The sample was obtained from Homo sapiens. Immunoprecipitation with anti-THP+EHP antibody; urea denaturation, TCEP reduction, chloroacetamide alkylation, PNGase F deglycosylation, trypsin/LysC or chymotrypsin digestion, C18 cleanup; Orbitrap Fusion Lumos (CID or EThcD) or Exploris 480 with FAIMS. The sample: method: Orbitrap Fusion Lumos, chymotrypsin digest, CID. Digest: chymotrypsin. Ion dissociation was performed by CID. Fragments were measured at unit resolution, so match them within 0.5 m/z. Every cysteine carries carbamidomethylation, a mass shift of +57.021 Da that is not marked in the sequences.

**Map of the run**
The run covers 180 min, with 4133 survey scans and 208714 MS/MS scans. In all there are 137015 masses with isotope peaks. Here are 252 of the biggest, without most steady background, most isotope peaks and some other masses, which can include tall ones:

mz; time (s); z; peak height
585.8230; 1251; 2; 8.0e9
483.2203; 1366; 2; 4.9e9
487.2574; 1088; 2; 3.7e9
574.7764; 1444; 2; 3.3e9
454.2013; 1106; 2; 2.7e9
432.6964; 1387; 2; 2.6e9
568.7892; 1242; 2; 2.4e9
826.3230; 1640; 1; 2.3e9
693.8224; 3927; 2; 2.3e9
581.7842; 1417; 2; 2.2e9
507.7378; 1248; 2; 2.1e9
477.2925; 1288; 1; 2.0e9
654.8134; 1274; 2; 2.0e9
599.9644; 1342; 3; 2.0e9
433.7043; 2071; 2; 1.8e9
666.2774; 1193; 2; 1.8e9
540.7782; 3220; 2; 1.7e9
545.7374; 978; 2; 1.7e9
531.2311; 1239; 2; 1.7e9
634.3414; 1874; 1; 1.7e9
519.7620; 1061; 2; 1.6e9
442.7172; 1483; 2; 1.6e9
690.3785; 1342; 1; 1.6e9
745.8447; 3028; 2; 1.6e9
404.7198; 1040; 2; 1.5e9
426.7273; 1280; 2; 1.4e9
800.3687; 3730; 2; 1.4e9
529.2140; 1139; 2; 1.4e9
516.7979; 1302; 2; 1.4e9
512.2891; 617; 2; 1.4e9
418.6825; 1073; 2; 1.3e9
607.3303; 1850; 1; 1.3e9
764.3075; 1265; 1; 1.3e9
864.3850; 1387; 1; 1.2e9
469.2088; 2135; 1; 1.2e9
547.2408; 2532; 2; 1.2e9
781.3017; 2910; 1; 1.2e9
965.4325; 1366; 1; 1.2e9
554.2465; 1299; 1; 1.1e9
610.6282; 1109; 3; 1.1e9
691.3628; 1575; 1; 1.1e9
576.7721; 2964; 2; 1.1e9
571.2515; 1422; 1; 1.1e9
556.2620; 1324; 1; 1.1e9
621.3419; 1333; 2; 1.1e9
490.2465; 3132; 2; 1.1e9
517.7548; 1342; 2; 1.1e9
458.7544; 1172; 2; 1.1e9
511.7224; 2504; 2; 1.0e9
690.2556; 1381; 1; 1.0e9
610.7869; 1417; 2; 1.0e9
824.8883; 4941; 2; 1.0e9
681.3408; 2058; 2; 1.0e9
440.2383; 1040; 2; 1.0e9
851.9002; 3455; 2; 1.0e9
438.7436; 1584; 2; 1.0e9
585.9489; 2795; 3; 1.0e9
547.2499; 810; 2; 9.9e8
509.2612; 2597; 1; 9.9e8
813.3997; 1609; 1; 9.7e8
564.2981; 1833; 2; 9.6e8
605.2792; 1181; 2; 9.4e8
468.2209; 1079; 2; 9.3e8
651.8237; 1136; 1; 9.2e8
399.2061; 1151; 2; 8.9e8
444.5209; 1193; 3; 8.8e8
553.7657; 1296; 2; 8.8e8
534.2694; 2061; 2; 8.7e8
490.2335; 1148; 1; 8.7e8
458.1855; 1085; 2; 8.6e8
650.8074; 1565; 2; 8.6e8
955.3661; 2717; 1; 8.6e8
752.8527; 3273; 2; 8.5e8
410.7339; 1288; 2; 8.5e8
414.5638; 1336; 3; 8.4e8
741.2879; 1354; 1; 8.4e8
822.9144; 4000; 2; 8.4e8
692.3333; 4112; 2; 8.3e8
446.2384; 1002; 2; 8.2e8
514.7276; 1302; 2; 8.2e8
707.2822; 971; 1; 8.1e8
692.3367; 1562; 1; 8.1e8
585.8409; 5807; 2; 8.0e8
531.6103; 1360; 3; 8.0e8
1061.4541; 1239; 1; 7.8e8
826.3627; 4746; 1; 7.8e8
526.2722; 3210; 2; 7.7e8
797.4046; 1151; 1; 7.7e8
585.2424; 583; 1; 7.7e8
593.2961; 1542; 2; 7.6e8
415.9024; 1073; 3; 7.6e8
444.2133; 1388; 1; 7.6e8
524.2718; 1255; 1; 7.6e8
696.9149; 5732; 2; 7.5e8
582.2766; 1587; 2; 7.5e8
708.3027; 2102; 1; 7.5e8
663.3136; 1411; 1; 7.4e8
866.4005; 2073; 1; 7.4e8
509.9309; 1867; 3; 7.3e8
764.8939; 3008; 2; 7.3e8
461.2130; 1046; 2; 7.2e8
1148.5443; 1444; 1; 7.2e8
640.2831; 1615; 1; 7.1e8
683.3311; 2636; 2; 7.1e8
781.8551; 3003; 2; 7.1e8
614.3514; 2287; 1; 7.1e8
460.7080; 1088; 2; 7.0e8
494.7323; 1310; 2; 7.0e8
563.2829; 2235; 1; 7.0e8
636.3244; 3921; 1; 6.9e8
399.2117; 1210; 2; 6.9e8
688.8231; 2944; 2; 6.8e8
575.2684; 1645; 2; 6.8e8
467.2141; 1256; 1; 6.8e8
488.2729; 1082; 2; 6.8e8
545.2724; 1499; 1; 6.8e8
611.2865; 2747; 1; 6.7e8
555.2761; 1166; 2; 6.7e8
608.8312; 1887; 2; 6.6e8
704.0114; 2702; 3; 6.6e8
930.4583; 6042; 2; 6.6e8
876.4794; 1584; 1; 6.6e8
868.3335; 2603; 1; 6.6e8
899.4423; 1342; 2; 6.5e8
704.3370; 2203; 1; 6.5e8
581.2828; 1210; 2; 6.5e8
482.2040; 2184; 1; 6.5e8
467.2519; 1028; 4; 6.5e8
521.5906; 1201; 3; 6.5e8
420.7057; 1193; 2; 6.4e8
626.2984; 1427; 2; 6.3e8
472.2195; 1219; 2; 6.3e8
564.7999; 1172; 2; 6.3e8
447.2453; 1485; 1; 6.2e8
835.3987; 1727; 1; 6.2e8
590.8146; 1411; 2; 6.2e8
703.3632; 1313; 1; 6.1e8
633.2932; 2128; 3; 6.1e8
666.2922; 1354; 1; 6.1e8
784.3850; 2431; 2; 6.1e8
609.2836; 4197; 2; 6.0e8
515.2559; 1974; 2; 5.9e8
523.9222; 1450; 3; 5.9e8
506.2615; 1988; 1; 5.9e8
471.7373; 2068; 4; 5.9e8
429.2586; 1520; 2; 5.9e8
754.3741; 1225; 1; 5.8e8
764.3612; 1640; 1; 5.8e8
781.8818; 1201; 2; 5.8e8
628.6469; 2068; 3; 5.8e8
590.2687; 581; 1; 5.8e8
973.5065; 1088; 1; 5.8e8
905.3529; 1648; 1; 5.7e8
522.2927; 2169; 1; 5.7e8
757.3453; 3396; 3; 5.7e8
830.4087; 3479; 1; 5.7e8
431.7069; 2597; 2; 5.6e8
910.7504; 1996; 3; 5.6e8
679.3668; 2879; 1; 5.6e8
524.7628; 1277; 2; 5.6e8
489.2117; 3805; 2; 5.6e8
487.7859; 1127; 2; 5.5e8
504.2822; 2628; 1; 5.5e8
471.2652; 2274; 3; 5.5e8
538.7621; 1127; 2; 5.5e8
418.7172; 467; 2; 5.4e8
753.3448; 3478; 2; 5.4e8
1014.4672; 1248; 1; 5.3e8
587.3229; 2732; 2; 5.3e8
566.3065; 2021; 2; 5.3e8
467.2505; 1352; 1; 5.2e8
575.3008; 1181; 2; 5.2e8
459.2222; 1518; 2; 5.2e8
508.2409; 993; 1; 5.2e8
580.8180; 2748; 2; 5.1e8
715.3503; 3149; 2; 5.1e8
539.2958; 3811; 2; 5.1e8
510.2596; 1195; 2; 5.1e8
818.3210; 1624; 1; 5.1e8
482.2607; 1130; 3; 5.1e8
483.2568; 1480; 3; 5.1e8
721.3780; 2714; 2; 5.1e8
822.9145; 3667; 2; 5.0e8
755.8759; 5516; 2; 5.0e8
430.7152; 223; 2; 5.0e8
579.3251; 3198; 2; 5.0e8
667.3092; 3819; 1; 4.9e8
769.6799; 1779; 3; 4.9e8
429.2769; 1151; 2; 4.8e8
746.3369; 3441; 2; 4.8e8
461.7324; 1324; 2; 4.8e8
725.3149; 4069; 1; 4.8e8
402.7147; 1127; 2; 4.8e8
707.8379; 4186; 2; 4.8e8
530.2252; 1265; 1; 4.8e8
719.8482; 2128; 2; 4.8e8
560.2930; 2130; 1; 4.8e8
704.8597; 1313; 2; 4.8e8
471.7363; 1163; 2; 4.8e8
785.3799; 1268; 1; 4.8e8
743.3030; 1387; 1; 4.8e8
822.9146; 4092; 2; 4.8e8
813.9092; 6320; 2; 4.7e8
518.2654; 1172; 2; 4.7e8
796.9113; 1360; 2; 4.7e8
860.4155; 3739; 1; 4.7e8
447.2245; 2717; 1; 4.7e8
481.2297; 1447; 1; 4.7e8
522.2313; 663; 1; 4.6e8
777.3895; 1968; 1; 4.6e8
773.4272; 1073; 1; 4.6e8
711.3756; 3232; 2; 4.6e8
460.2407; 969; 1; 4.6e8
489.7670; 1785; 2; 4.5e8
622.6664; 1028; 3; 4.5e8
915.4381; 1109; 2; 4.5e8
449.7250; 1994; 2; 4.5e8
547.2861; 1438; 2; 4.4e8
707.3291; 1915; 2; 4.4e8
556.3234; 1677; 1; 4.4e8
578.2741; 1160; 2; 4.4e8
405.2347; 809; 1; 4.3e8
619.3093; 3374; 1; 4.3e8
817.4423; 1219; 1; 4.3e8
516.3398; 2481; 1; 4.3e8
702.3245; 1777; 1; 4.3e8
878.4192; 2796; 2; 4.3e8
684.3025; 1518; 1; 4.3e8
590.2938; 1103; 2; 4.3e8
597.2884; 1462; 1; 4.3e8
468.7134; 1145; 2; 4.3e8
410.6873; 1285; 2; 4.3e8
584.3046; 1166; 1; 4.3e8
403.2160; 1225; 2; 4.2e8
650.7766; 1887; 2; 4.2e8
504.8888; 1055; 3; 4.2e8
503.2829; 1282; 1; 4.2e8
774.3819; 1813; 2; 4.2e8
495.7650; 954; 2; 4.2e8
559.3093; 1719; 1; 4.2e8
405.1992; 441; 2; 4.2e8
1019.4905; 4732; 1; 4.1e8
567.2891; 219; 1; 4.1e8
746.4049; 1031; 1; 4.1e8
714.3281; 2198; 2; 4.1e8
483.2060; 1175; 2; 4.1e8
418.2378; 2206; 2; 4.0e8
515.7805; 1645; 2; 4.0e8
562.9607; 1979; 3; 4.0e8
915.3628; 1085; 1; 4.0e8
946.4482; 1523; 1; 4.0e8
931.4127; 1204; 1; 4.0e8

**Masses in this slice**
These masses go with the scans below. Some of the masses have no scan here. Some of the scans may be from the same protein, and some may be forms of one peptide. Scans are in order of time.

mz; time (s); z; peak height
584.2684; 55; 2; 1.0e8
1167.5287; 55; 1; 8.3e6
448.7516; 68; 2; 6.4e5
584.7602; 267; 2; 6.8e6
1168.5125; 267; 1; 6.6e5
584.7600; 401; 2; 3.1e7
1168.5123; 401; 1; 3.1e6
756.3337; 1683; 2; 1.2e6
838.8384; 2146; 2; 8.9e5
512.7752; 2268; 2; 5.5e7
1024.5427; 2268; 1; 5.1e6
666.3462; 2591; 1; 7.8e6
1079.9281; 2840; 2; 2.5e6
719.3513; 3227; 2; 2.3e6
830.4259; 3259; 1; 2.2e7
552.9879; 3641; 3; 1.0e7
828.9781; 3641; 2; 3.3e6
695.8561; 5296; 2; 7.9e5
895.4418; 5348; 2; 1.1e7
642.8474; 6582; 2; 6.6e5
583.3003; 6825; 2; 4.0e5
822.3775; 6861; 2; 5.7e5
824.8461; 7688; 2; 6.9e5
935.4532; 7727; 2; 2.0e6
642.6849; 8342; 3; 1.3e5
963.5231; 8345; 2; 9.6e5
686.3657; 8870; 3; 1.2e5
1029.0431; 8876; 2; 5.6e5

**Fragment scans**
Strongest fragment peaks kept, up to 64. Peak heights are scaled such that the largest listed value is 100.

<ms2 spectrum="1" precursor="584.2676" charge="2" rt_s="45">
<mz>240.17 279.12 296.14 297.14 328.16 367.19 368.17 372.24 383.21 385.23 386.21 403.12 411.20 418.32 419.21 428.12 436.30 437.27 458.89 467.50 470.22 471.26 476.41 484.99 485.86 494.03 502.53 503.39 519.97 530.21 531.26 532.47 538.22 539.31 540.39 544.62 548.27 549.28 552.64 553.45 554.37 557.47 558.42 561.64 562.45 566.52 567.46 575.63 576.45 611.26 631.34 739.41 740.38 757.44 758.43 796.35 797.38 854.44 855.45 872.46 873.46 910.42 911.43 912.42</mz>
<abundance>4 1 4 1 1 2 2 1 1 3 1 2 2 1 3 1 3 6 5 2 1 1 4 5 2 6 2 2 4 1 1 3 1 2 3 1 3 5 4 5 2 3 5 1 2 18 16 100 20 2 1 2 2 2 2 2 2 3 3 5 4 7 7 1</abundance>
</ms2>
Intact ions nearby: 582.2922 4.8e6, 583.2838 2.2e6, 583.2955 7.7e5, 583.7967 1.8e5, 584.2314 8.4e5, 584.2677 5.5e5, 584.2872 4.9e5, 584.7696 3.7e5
Ion assignments: 296.14 is y2 +NY; 796.35 is y7; 910.42 is y8 +N; 557.47 is b5; 872.46 is b8 +AED; 240.17 is b2-18; 539.31 is b5-18; 854.44 is b8-18; 855.45 is b8-17; 575.63 is precursor-18^2; 873.46 is b8 M+1
Suggested sequence: EKNGKAEDNY (99%)

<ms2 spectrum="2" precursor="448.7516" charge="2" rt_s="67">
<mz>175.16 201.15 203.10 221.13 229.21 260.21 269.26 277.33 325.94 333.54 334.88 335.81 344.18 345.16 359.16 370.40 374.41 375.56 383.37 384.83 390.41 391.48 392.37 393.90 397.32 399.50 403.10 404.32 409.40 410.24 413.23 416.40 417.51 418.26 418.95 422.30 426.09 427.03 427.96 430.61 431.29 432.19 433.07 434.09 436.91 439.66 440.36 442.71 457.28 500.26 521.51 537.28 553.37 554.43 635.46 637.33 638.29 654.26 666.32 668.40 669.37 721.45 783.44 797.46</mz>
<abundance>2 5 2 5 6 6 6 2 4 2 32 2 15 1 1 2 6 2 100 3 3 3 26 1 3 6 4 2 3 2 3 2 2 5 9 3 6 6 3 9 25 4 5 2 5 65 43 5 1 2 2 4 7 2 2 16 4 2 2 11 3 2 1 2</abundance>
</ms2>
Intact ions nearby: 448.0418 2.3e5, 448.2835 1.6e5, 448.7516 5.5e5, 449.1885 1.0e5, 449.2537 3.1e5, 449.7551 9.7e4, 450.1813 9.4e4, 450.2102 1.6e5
Ion assignments: 260.21 is y2 +KL; 397.32 is y3 +H; 553.37 is y4 +R; 668.40 is y5 +D; 334.88 is y5^2; 229.21 is b2 +VE; 344.18 is b3 +D; 500.26 is b4 +R; 637.33 is b5 +H; 383.37 is b6^2 +K; 201.15 is a2; 439.66 is precursor-18^2; 554.43 is y4 M+1; 638.29 is b5 M+1; 669.37 is y5 M+1
Suggested sequence: VEDRHKL (99%)

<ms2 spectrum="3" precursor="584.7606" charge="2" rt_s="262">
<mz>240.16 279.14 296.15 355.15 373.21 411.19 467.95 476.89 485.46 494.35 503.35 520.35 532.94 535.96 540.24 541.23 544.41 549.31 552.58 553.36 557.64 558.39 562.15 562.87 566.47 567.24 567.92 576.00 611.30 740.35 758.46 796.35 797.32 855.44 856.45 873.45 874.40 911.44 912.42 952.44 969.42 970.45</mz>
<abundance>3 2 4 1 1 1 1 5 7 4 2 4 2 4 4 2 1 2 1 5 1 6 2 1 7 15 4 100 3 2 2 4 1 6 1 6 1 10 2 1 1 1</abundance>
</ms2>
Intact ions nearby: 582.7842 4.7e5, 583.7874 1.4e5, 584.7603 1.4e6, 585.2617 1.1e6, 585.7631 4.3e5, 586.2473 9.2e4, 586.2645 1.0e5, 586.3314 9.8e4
Ion assignments: 296.15 is y2 +NY; 411.19 is y3 +D; 540.24 is y4 +E; 796.35 is y7 +GKA; 911.44 is y8 +N[Deamidated]; 520.35 is y9^2 +K; 558.39 is b5; 758.46 is b7 +AE; 873.45 is b8 +D; 240.16 is b2-18; 740.35 is b7-18; 855.44 is b8-18; 576.00 is precursor-18^2; 797.32 is y7 M+1; 874.40 is b8 M+1; 912.42 is y8 M+1
Suggested sequence: EKN[Deamidated]GKAEDNY (99%)

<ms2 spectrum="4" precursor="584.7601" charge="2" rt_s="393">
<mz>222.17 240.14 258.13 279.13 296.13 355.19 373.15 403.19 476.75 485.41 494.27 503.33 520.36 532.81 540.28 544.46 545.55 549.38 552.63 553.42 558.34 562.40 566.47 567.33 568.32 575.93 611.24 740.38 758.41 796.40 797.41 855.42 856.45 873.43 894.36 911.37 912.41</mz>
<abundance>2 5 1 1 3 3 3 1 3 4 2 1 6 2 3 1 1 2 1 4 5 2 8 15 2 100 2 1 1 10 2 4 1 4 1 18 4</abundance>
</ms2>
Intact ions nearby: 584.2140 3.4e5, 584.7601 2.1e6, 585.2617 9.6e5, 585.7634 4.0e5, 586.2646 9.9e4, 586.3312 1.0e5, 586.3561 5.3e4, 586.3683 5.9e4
Same precursor as scan 3, but 2 min later. Recurring here: scan 3's b5, b7, b8, y2, y7, y8 and y9^2.
Ion assignments: 296.13 is y2 +NY; 796.40 is y7; 911.37 is y8 +N[Deamidated]; 520.36 is y9^2 +K; 373.15 is b3 +EKN[Deamidated]; 558.34 is b5 +GK; 758.41 is b7 +AE; 873.43 is b8 +D; 494.27 is b9^2 +N; 240.14 is b2-18; 355.19 is b3-18; 740.38 is b7-18; 855.42 is b8-18; 575.93 is precursor-18^2; 797.41 is y7 M+1; 912.41 is y8 M+1
Suggested sequence: EKN[Deamidated]GKAEDNY (99%)

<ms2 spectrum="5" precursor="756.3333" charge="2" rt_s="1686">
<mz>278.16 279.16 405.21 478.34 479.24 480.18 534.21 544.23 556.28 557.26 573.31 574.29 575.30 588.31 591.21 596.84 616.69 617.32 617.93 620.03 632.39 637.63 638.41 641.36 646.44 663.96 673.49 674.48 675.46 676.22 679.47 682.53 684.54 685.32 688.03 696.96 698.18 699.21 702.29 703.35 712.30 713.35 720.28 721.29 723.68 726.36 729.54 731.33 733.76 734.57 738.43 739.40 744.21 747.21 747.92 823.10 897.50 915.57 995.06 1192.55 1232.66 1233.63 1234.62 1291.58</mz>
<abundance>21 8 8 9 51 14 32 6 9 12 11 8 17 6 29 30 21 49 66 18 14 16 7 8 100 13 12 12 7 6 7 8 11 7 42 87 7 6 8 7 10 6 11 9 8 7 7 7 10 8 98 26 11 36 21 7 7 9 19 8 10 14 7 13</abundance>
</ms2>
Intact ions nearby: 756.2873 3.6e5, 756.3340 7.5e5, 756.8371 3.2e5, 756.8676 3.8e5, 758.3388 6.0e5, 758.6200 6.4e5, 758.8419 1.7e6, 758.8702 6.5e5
Ion assignments: 405.21 is b3 +KFE; 702.29 is b5 +HC; 1192.55 is b9; 596.84 is b9^2; 1291.58 is b10 +V; 646.44 is b10^2; 696.96 is b11^2 +T; 679.47 is y6-17; 747.21 is precursor-18^2
Suggested sequence: KFEHCNFNDVTT (70%); alternatively something unlisted (30%)

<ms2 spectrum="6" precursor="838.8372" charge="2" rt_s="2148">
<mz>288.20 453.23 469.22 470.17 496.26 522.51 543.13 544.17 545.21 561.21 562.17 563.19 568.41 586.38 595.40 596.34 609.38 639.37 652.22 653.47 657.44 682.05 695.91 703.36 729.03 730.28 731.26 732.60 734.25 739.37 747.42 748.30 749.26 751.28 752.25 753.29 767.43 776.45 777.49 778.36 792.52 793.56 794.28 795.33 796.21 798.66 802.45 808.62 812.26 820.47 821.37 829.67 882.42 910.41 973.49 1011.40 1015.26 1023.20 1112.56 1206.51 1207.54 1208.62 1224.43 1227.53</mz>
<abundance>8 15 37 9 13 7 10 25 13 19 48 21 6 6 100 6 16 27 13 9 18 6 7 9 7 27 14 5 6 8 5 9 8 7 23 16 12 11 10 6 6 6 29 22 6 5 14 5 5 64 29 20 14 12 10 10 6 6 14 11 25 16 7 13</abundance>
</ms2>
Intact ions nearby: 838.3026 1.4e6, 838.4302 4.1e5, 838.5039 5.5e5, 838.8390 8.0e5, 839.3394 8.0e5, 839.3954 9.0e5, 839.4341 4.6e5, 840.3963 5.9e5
Ion assignments: 453.23 is y3 +RDY; 609.38 is y5 +GV; 767.43 is y7 +GT; 882.42 is y8 +D; 1011.40 is y9 +E; 1112.56 is y10 +T; 1227.53 is y11 +D; 695.91 is y12^2 +Y; 910.41 is b8; 1224.43 is b12; 748.30 is b14^2 +RD; 1206.51 is b12-18; 1207.54 is b12-17; 1208.62 is b12-17 M+1
Suggested sequence: GNDYDTEDGTGVRDY (99%)

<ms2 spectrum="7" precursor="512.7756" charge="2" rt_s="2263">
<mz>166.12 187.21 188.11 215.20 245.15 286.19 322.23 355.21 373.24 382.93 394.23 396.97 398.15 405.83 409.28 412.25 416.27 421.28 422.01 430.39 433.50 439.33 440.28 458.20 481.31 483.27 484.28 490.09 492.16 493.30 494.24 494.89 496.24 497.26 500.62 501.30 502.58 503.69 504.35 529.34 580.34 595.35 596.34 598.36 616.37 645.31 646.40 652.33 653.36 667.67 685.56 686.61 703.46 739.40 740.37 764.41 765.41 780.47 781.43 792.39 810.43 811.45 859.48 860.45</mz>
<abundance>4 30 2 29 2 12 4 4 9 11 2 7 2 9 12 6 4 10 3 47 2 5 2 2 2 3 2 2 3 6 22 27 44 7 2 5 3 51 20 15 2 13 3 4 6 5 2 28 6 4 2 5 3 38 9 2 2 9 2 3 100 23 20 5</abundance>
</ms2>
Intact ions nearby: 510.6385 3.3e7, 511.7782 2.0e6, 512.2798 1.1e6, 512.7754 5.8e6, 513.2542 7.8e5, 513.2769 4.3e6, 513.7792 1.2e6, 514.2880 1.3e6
Ion assignments: 166.12 is y1 +F; 322.23 is y2 +R; 409.28 is y3 +S; 496.24 is y4 +S; 595.35 is y5 +V; 652.33 is y6 +G; 739.40 is y7 +S; 810.43 is y8 +A; 405.83 is y8^2; 215.20 is b2 +TL; 286.19 is b3 +A; 373.24 is b4 +S; 529.34 is b6 +GV; 616.37 is b7 +S; 703.46 is b8 +S; 859.48 is b9 +R; 792.39 is y8-18; 355.21 is b4-18; 412.25 is b5-18; 598.36 is b7-18; 187.21 is a2; 501.30 is a6; 430.39 is b5 or b9^2; 503.69 is precursor-18^2; 497.26 is y4 M+1; 596.34 is y5 M+1; 653.36 is y6 M+1; 740.37 is y7 M+1; 811.45 is y8 M+1; 860.45 is b9 M+1
Suggested sequence: TLASGVSSRF (99%)

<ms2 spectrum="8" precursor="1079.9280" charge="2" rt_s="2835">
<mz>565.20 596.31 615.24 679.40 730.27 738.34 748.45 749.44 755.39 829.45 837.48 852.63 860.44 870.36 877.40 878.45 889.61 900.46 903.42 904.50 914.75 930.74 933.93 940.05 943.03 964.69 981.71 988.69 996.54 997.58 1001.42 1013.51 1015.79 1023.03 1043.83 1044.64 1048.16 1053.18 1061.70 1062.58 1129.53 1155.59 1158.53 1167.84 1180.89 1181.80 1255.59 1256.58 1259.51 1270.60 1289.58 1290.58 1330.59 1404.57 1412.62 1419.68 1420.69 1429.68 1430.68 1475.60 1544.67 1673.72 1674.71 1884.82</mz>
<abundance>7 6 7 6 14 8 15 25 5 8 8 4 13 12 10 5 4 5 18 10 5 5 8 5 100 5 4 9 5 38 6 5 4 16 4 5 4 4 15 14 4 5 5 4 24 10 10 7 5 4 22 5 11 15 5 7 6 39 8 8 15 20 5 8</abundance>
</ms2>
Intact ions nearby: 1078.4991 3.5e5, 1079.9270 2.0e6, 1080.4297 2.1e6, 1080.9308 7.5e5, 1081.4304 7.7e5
Ion assignments: 615.24 is y5; 730.27 is y6 +N[Deamidated]; 829.45 is y7 +V; 900.46 is y8 +A; 1001.42 is y9 +T; 1129.53 is y10 +K; 1289.58 is y11 +C; 1404.57 is y12 +D; 1475.60 is y13 +A; 1673.72 is y15 +PT; 837.48 is y15^2; 1884.82 is y17 +PN; 943.03 is y17^2; 1023.03 is y18^2 +C; 755.39 is b7; 870.36 is b8 +D; 1158.53 is b10 +CK; 1259.51 is b11 +T; 1330.59 is b12 +A; 1429.68 is b13 +V; 1544.67 is b14 +N[Deamidated]; 997.58 is b18^2; 933.93 is y17-18^2; 738.34 is b7-17; 1013.51 is b9-17; 1412.62 is b13-17; 1290.58 is y11 M+1; 1430.68 is b13 M+1; 1674.71 is y15 M+1
Suggested sequence: NCPNPTADCKTAVN[Deamidated]CSSDF (99%)

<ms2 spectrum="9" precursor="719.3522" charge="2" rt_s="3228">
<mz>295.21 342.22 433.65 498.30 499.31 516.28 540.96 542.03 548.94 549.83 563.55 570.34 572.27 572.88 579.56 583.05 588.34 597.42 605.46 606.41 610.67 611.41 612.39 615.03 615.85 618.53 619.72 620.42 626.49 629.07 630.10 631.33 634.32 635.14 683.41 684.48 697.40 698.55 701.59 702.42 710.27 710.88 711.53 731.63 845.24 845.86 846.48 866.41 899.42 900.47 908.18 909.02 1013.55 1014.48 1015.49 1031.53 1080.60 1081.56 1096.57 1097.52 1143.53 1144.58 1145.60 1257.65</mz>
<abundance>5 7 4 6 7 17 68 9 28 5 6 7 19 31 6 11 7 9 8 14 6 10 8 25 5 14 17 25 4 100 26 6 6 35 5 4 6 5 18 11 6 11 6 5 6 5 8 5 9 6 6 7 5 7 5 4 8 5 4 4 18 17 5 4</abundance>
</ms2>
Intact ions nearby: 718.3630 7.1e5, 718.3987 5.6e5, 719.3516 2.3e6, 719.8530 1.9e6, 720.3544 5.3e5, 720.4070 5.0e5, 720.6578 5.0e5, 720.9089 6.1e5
Ion assignments: 295.21 is y2 +LY; 583.05 is y10^2; 618.53 is y11^2 +A; 499.31 is b5; 697.40 is b7 +PT; 899.42 is b9 +MA; 1014.48 is b10 +D; 1143.53 is b11 +E; 572.27 is b11^2; 629.07 is b12^2 +L; 1015.49 is b10 M+1
Suggested sequence: TTAPKPTMADELY (99%)

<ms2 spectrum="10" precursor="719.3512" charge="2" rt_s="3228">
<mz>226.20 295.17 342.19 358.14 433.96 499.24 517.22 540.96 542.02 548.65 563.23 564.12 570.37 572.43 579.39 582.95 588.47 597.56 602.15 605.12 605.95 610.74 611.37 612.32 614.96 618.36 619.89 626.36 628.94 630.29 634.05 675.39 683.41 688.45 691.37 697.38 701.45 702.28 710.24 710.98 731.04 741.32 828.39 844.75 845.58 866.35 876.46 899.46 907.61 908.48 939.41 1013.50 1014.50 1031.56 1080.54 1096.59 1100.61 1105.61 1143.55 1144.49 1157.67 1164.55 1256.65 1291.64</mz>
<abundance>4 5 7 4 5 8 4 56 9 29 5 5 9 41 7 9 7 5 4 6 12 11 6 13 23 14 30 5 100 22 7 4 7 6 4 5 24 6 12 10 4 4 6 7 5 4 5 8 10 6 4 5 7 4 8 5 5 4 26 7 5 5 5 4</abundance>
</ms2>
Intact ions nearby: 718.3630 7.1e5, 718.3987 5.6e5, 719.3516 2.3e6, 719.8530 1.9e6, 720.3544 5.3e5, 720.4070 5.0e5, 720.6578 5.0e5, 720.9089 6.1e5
The same precursor as scan 9 and at about the same time. The peaks in common include scan 9's b9, b10, b11, b11^2, b12^2, y2, y10^2 and y11^2.
Ion assignments: 295.17 is y2 +LY; 741.32 is y6; 939.41 is y8 +PT; 1164.55 is y10 +PK; 582.95 is y10^2; 618.36 is y11^2 +A; 499.24 is b5; 697.38 is b7 +PT; 828.39 is b8 +M; 899.46 is b9 +A; 1014.50 is b10 +D; 1143.55 is b11 +E; 572.43 is b11^2; 1256.65 is b12 +L; 628.94 is b12^2; 579.39 is b6-17; 619.89 is b12-18^2; 710.24 is precursor-18^2; 1144.49 is b11 M+1
Suggested sequence: TTAPKPTMADELY (99%)

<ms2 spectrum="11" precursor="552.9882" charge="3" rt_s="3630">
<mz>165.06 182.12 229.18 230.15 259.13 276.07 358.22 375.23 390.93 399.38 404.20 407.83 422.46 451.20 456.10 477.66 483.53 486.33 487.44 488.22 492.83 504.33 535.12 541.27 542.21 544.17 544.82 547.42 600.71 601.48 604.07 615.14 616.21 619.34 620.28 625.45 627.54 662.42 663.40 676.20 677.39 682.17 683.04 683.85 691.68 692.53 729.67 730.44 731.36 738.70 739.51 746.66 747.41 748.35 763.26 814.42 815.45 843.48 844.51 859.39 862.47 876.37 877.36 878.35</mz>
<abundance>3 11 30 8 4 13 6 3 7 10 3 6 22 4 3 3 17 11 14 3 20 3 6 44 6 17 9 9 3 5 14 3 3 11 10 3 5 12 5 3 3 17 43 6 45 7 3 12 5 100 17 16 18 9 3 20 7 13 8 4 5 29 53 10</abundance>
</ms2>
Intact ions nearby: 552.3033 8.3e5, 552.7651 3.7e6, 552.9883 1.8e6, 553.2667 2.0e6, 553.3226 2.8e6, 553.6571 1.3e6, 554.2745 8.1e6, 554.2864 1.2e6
Ion assignments: 182.12 is y1 +Y; 843.48 is y7; 422.46 is y7^2; 486.33 is y8^2 +Q; 627.54 is y11^2 +KPG; 691.68 is y12^2 +Q; 276.07 is b2 +FQ; 404.20 is b3 +Q; 814.42 is b7; 407.83 is b7^2; 625.45 is b11^2; 682.17 is b12^2 +L; 738.70 is b13^2 +I; 492.83 is b13^3; 259.13 is b2-17; 815.45 is b7 M+1; 844.51 is y7 M+1
Suggested sequence: FQQKPGQPPKLLIY (99%)

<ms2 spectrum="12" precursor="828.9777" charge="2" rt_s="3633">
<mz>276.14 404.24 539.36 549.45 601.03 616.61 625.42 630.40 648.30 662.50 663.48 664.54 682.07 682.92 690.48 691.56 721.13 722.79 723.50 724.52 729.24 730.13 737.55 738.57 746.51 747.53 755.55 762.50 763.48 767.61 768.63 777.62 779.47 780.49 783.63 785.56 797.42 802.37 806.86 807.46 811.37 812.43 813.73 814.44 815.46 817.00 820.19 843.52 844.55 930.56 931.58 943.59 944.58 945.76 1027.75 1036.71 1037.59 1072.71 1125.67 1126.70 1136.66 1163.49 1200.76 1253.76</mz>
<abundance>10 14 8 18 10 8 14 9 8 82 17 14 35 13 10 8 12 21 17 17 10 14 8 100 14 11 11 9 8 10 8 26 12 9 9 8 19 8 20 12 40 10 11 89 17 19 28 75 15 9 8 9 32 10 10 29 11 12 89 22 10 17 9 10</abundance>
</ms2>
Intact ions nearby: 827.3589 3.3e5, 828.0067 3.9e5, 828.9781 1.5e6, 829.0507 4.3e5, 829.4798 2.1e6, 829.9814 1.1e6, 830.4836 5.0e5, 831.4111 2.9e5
The same neutral mass as scan 11, at another charge and at about the same time. The peaks in common include that scan's b2, b3, b7, b12^2, b13^2 and y7.
Ion assignments: 746.51 is y6; 843.52 is y7 +P; 1125.67 is y10 +PGQ; 1253.76 is y11 +K; 755.55 is y13^2 +QQ; 276.14 is b2 +FQ; 404.24 is b3 +Q; 814.44 is b7; 1136.66 is b10 +PPK; 682.07 is b12^2 +LL; 738.57 is b13^2 +I; 797.42 is b7-17; 616.61 is b11-18^2; 820.19 is precursor-18^2; 815.46 is b7 M+1; 844.55 is y7 M+1; 1126.70 is y10 M+1
Suggested sequence: FQQKPGQPPKLLIY (99%)

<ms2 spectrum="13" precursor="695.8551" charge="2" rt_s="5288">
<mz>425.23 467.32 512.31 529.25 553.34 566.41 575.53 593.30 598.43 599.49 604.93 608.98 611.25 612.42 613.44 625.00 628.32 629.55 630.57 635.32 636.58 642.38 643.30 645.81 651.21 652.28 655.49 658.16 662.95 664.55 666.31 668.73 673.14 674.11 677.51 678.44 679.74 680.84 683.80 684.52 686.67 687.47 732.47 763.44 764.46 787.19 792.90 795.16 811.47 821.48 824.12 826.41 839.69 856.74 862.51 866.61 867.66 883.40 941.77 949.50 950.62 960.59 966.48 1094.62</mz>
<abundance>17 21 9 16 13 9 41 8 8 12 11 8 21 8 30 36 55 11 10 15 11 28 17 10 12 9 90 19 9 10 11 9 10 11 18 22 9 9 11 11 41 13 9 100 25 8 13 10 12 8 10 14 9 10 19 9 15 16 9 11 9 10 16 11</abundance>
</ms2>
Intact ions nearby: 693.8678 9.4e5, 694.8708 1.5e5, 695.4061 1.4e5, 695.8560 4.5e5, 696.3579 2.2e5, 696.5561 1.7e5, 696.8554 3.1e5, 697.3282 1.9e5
Ion assignments: 425.23 is y3 +KMF; 553.34 is y4 +Q; 666.31 is y5 +I; 763.44 is y6 +P; 862.51 is y7 +V; 529.25 is b5; 628.32 is b6 +V; 966.48 is b9 +PIQ; 1094.62 is b10 +K; 613.44 is b11^2 +M; 512.31 is b5-17; 611.25 is b6-17; 949.50 is b9-17; 686.67 is precursor-18^2; 612.42 is b6-17 M+1; 764.46 is y6 M+1
Suggested sequence: VDANEVPIQKMF (99%)

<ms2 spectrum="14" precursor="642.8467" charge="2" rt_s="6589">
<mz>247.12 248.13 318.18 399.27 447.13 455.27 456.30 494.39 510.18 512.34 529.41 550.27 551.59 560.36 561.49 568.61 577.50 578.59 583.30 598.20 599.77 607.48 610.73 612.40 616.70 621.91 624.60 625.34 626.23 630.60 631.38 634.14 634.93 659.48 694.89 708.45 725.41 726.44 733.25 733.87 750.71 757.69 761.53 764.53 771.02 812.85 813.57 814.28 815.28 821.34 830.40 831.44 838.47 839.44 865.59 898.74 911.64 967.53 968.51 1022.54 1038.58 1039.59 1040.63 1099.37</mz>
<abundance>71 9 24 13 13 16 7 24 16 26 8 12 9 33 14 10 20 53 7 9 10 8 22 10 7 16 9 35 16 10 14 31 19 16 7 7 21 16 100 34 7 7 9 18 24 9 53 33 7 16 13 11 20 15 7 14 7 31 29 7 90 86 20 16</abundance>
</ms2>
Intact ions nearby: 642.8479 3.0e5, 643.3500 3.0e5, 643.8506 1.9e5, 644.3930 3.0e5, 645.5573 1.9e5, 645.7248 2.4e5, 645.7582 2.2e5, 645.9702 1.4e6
Ion assignments: 247.12 is y2 +PM; 318.18 is y3 +A; 447.13 is y4 +E; 560.36 is y5 +I; 612.40 is b6; 725.41 is b7 +I; 838.47 is b8 +I; 967.53 is b9 +E; 1038.58 is b10 +A; 708.45 is b7-17; 455.27 is a5; 634.14 is precursor-18^2; 561.49 is y5 M+1
Suggested sequence: IVVGNEIIEAPM (90%)

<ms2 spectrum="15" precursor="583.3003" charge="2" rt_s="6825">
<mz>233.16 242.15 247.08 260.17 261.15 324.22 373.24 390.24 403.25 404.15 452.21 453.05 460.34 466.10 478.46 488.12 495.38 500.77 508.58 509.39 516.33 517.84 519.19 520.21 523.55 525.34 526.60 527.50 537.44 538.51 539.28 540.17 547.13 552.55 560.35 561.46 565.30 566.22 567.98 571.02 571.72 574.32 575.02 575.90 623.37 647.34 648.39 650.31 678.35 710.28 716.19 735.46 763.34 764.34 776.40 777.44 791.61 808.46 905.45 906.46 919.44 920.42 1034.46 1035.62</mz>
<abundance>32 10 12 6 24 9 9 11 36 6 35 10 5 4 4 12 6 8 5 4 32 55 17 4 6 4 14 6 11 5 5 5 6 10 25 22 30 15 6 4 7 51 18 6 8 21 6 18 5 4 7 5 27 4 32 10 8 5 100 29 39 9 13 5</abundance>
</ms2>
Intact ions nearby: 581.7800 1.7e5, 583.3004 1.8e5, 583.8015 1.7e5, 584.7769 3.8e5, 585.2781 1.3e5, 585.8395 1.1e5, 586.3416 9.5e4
Ion assignments: 247.08 is y2 +DL; 403.25 is y3 +R; 516.33 is y4 +I; 647.34 is y5 +M; 324.22 is y5^2; 776.40 is y6 +E; 905.45 is y7 +E; 261.15 is b2 +FI; 390.24 is b3 +E; 519.19 is b4 +E; 650.31 is b5 +M; 763.34 is b6 +I; 919.44 is b7 +R; 1034.46 is b8 +D; 517.84 is b8^2; 500.77 is y8-18^2; 233.16 is a2; 735.46 is a6; 574.32 is precursor-18^2; 404.15 is y3 M+1; 520.21 is b4 M+1; 648.39 is y5 M+1; 764.34 is b6 M+1; 777.44 is y6 M+1; 906.46 is y7 M+1; 920.42 is b7 M+1; 1035.62 is b8 M+1
Suggested sequence: FIEEMIRDL (99%)

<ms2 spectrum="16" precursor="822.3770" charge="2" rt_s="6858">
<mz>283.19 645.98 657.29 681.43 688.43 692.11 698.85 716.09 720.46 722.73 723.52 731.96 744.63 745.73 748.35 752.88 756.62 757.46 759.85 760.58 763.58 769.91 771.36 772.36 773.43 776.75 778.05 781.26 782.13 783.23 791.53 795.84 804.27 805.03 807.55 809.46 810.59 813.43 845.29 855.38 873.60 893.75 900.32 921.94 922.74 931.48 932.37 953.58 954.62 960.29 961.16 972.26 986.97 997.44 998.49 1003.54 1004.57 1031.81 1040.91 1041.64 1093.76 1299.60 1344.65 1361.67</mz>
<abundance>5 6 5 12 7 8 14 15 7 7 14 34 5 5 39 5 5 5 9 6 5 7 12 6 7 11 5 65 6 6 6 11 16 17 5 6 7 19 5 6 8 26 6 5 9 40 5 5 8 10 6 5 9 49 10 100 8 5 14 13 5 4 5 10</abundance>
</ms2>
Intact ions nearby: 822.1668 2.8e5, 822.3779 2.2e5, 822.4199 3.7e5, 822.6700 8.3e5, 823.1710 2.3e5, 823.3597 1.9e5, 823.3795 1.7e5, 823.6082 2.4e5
Ion assignments: 283.19 is y2 +TY; 771.36 is y7; 900.32 is y8 +E; 873.60 is b8; 1361.67 is b13; 855.38 is b8-18; 813.43 is precursor-18^2; 772.36 is y7 M+1
Suggested sequence: TLTISDLECADAATY (60%); alternatively something unlisted (40%)

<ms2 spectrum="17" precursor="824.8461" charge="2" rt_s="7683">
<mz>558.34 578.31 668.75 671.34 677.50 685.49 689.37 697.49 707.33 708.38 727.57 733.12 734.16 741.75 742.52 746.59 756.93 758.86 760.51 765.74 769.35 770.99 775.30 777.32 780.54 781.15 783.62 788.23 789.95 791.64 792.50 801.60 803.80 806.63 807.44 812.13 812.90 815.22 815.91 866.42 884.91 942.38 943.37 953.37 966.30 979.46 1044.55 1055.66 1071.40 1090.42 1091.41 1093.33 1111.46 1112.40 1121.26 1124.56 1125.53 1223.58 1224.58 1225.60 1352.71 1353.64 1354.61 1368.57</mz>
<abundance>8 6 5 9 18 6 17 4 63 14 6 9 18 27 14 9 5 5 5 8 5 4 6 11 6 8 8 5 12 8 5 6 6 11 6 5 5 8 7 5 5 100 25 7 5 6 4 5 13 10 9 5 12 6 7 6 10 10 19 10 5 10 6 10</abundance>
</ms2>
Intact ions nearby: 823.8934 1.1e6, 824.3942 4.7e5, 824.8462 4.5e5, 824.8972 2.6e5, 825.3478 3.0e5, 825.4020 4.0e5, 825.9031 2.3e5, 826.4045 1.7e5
Ion assignments: 942.38 is y8; 1071.40 is y9 +E; 578.31 is b5; 707.33 is b6 +E; 1111.46 is b9 +PCF; 1368.57 is b12 +DAA; 689.37 is b6-18; 815.91 is precursor-18^2; 708.38 is b6 M+1; 943.37 is y8 M+1; 1112.40 is b9 M+1
Suggested sequence: VTTEFEPCFDAADF (90%)

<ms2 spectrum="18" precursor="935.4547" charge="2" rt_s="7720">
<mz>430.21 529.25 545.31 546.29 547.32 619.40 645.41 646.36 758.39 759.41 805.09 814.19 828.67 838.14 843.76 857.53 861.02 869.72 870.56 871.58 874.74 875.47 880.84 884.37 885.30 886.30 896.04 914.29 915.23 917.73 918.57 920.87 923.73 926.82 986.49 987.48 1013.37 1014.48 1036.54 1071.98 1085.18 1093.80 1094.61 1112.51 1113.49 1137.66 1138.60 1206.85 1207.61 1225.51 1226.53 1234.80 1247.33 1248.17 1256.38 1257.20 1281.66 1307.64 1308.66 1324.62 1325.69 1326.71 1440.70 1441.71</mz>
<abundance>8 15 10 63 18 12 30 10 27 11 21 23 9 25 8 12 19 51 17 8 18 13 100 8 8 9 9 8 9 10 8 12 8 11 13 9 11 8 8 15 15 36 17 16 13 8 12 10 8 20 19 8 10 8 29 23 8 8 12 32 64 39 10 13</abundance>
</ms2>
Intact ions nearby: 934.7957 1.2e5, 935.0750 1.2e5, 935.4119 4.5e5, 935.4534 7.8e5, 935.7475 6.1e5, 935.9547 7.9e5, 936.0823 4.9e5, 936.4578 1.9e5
Ion assignments: 546.29 is y5; 645.41 is y6 +V; 758.39 is y7 +I; 857.53 is y8 +V; 986.49 is y9 +E; 1325.69 is y12 +PLE; 1440.70 is y13 +D; 814.19 is y14^2 +W; 430.21 is b3 +NEW; 545.31 is b4 +D; 884.37 is b7 +PLE; 1013.37 is b8 +E; 1112.51 is b9 +V; 1225.51 is b10 +I; 1324.62 is b11 +V; 529.25 is y5-17; 1308.66 is y12-17; 805.09 is b14^2 or y14-18^2; 869.72 is b15^2 or y15-18^2; 547.32 is y5 M+1; 646.36 is y6 M+1; 759.41 is y7 M+1; 987.48 is y9 M+1; 1014.48 is b8 M+1; 1113.49 is b9 M+1; 1226.53 is b10 M+1; 1326.71 is y12 M+1
Suggested sequence: NEWDPLEEVIVGRAEN (99%)

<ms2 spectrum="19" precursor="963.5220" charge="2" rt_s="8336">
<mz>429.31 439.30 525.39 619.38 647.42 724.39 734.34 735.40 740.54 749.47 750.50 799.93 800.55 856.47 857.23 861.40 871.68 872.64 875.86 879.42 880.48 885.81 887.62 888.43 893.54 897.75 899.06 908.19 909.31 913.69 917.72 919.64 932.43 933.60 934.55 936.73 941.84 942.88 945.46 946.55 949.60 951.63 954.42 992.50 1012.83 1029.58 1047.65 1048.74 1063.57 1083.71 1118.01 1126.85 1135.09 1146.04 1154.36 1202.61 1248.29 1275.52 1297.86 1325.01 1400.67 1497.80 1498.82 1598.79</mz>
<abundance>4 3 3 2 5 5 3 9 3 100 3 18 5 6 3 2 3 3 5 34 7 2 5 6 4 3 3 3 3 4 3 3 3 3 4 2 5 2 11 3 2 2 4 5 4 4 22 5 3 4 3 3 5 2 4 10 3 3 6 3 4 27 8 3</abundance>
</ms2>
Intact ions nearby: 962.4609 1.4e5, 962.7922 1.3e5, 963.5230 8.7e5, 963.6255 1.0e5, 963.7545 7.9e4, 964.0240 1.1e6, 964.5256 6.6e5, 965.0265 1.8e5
Ion assignments: 879.42 is y7; 992.50 is y8 +I; 1202.61 is y10 +PI; 1400.67 is y12 +PT; 1497.80 is y13 +P; 749.47 is y13^2; 1598.79 is y14 +T; 799.93 is y14^2; 856.47 is y15^2 +I; 429.31 is b4; 724.39 is b7 +PPT; 934.55 is b9 +PI; 1047.65 is b10 +I; 861.40 is y7-18; 1029.58 is b10-18; 880.48 is y7 M+1; 1048.74 is b10 M+1; 1498.82 is y13 M+1
Suggested sequence: TIITPPTPIIPDDHPLW (99%)

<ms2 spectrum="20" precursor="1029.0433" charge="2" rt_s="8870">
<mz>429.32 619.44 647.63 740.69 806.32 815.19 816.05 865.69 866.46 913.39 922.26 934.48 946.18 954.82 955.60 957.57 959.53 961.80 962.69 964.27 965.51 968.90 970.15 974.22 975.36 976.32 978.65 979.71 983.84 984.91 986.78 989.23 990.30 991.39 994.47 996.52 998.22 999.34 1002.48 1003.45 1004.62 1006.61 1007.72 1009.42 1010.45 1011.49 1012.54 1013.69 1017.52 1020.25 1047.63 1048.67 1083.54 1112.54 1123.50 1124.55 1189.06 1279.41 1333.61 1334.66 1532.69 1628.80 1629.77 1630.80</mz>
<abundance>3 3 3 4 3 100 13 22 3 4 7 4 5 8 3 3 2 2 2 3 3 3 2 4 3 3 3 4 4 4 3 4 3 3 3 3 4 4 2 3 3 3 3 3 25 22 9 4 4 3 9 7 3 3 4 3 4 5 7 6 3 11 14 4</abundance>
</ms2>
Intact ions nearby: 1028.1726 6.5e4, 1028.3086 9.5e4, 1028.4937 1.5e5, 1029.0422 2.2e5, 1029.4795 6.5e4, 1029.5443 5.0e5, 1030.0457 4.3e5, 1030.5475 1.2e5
Relative to scan 19, this peptide measures about 131.04 Da heavier. Shared peaks include scan 19's b4, b9 and b10. Shifted by that mass, divided by the ion's charge: that scan's y7 to 1010.45 (y8 here), y8 to 1123.50 (y9 here), y10 to 1333.61 (y11 here), y13 to 1628.80 (y14 here), y13^2 to 815.19 (y14^2 here).
Ion assignments: 913.39 is y7; 1010.45 is y8 +P; 1123.50 is y9 +I; 1333.61 is y11 +PI; 1628.80 is y14 +PPT; 815.19 is y14^2; 865.69 is y15^2 +T; 978.65 is y17^2 +II; 429.32 is b4; 934.48 is b9; 1047.63 is b10 +I; 1048.67 is b10 M+1; 1124.55 is y9 M+1; 1334.66 is y11 M+1
Suggested sequence: TIITPPTPIIPDDHPLWM (99%)

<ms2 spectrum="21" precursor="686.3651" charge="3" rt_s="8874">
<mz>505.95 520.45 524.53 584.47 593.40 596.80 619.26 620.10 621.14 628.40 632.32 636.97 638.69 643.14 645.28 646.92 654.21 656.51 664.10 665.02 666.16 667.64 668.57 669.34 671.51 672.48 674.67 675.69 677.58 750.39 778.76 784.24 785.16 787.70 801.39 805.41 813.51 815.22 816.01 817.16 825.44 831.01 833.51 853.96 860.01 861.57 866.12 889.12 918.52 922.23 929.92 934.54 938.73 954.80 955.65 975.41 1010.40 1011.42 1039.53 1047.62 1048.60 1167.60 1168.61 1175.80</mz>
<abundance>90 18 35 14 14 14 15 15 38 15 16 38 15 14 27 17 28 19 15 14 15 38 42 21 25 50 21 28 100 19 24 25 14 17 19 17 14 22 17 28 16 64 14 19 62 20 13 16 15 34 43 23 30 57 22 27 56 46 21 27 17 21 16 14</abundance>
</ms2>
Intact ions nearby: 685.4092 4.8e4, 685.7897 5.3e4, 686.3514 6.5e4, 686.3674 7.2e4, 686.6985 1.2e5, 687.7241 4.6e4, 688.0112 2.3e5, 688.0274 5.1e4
Same neutral mass as scan 20, at another charge and at about the same time. Shared peaks include that scan's b9, b10, y8 and y14^2.
Ion assignments: 1010.40 is y8; 505.95 is y8^2; 667.64 is y11^2 +PII; 815.22 is y14^2 +PPT; 922.23 is y16^2 +IT; 934.54 is b9; 1047.62 is b10 +I; 524.53 is b10^2; 861.57 is b16^2; 954.80 is b17^2 +W; 1048.60 is b10 M+1
Suggested sequence: TIITPPTPIIPDDHPLWM (99%)

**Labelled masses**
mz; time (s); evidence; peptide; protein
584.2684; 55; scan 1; EKNGKAEDNY; -
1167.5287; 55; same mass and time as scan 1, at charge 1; EKNGKAEDNY; -
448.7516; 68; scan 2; VEDRHKL; GATM
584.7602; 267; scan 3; EKN[Deamidated]GKAEDNY; -
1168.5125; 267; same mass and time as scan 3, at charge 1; EKN[Deamidated]GKAEDNY; -
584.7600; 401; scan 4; EKN[Deamidated]GKAEDNY; -
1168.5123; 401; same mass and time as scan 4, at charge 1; EKN[Deamidated]GKAEDNY; -
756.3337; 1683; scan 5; KFEHCNFNDVTT (uncertain); CD59, if the peptide is right
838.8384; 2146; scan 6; GNDYDTEDGTGVRDY; GALE
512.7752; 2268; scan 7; TLASGVSSRF; -
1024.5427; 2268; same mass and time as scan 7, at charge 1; TLASGVSSRF; -
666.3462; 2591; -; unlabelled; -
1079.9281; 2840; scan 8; NCPNPTADCKTAVN[Deamidated]CSSDF; CD59
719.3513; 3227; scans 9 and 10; TTAPKPTMADELY; GATM
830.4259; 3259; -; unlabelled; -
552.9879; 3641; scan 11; FQQKPGQPPKLLIY; -
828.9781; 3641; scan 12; FQQKPGQPPKLLIY; -
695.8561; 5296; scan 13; VDANEVPIQKMF; GATM
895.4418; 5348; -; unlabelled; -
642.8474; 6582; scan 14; IVVGNEIIEAPM; GATM
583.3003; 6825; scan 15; FIEEMIRDL; GALE
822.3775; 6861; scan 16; TLTISDLECADAATY (uncertain); -
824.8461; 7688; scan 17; VTTEFEPCFDAADF; GATM
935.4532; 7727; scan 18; NEWDPLEEVIVGRAEN; GATM
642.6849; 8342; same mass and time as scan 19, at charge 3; TIITPPTPIIPDDHPLW; GATM
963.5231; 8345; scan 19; TIITPPTPIIPDDHPLW; GATM
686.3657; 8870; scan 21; TIITPPTPIIPDDHPLWM; GATM
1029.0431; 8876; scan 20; TIITPPTPIIPDDHPLWM; GATM

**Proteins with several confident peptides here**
- Scans 2, 9, 10, 13, 14, 17, 18, 19, 20 and 21: 8 peptides of Glycine amidinotransferase, mitochondrial (GATM, P50440). These scans cover residues 70-85, 173-184, 211-223, 232-238, 245-258, 336-353 and 372-383 of its 423 residues.
- Scans 6 and 15: 2 peptides of UDP-glucose 4-epimerase (GALE, Q14376). These scans cover residues 163-171 and 227-241 of its 348 residues.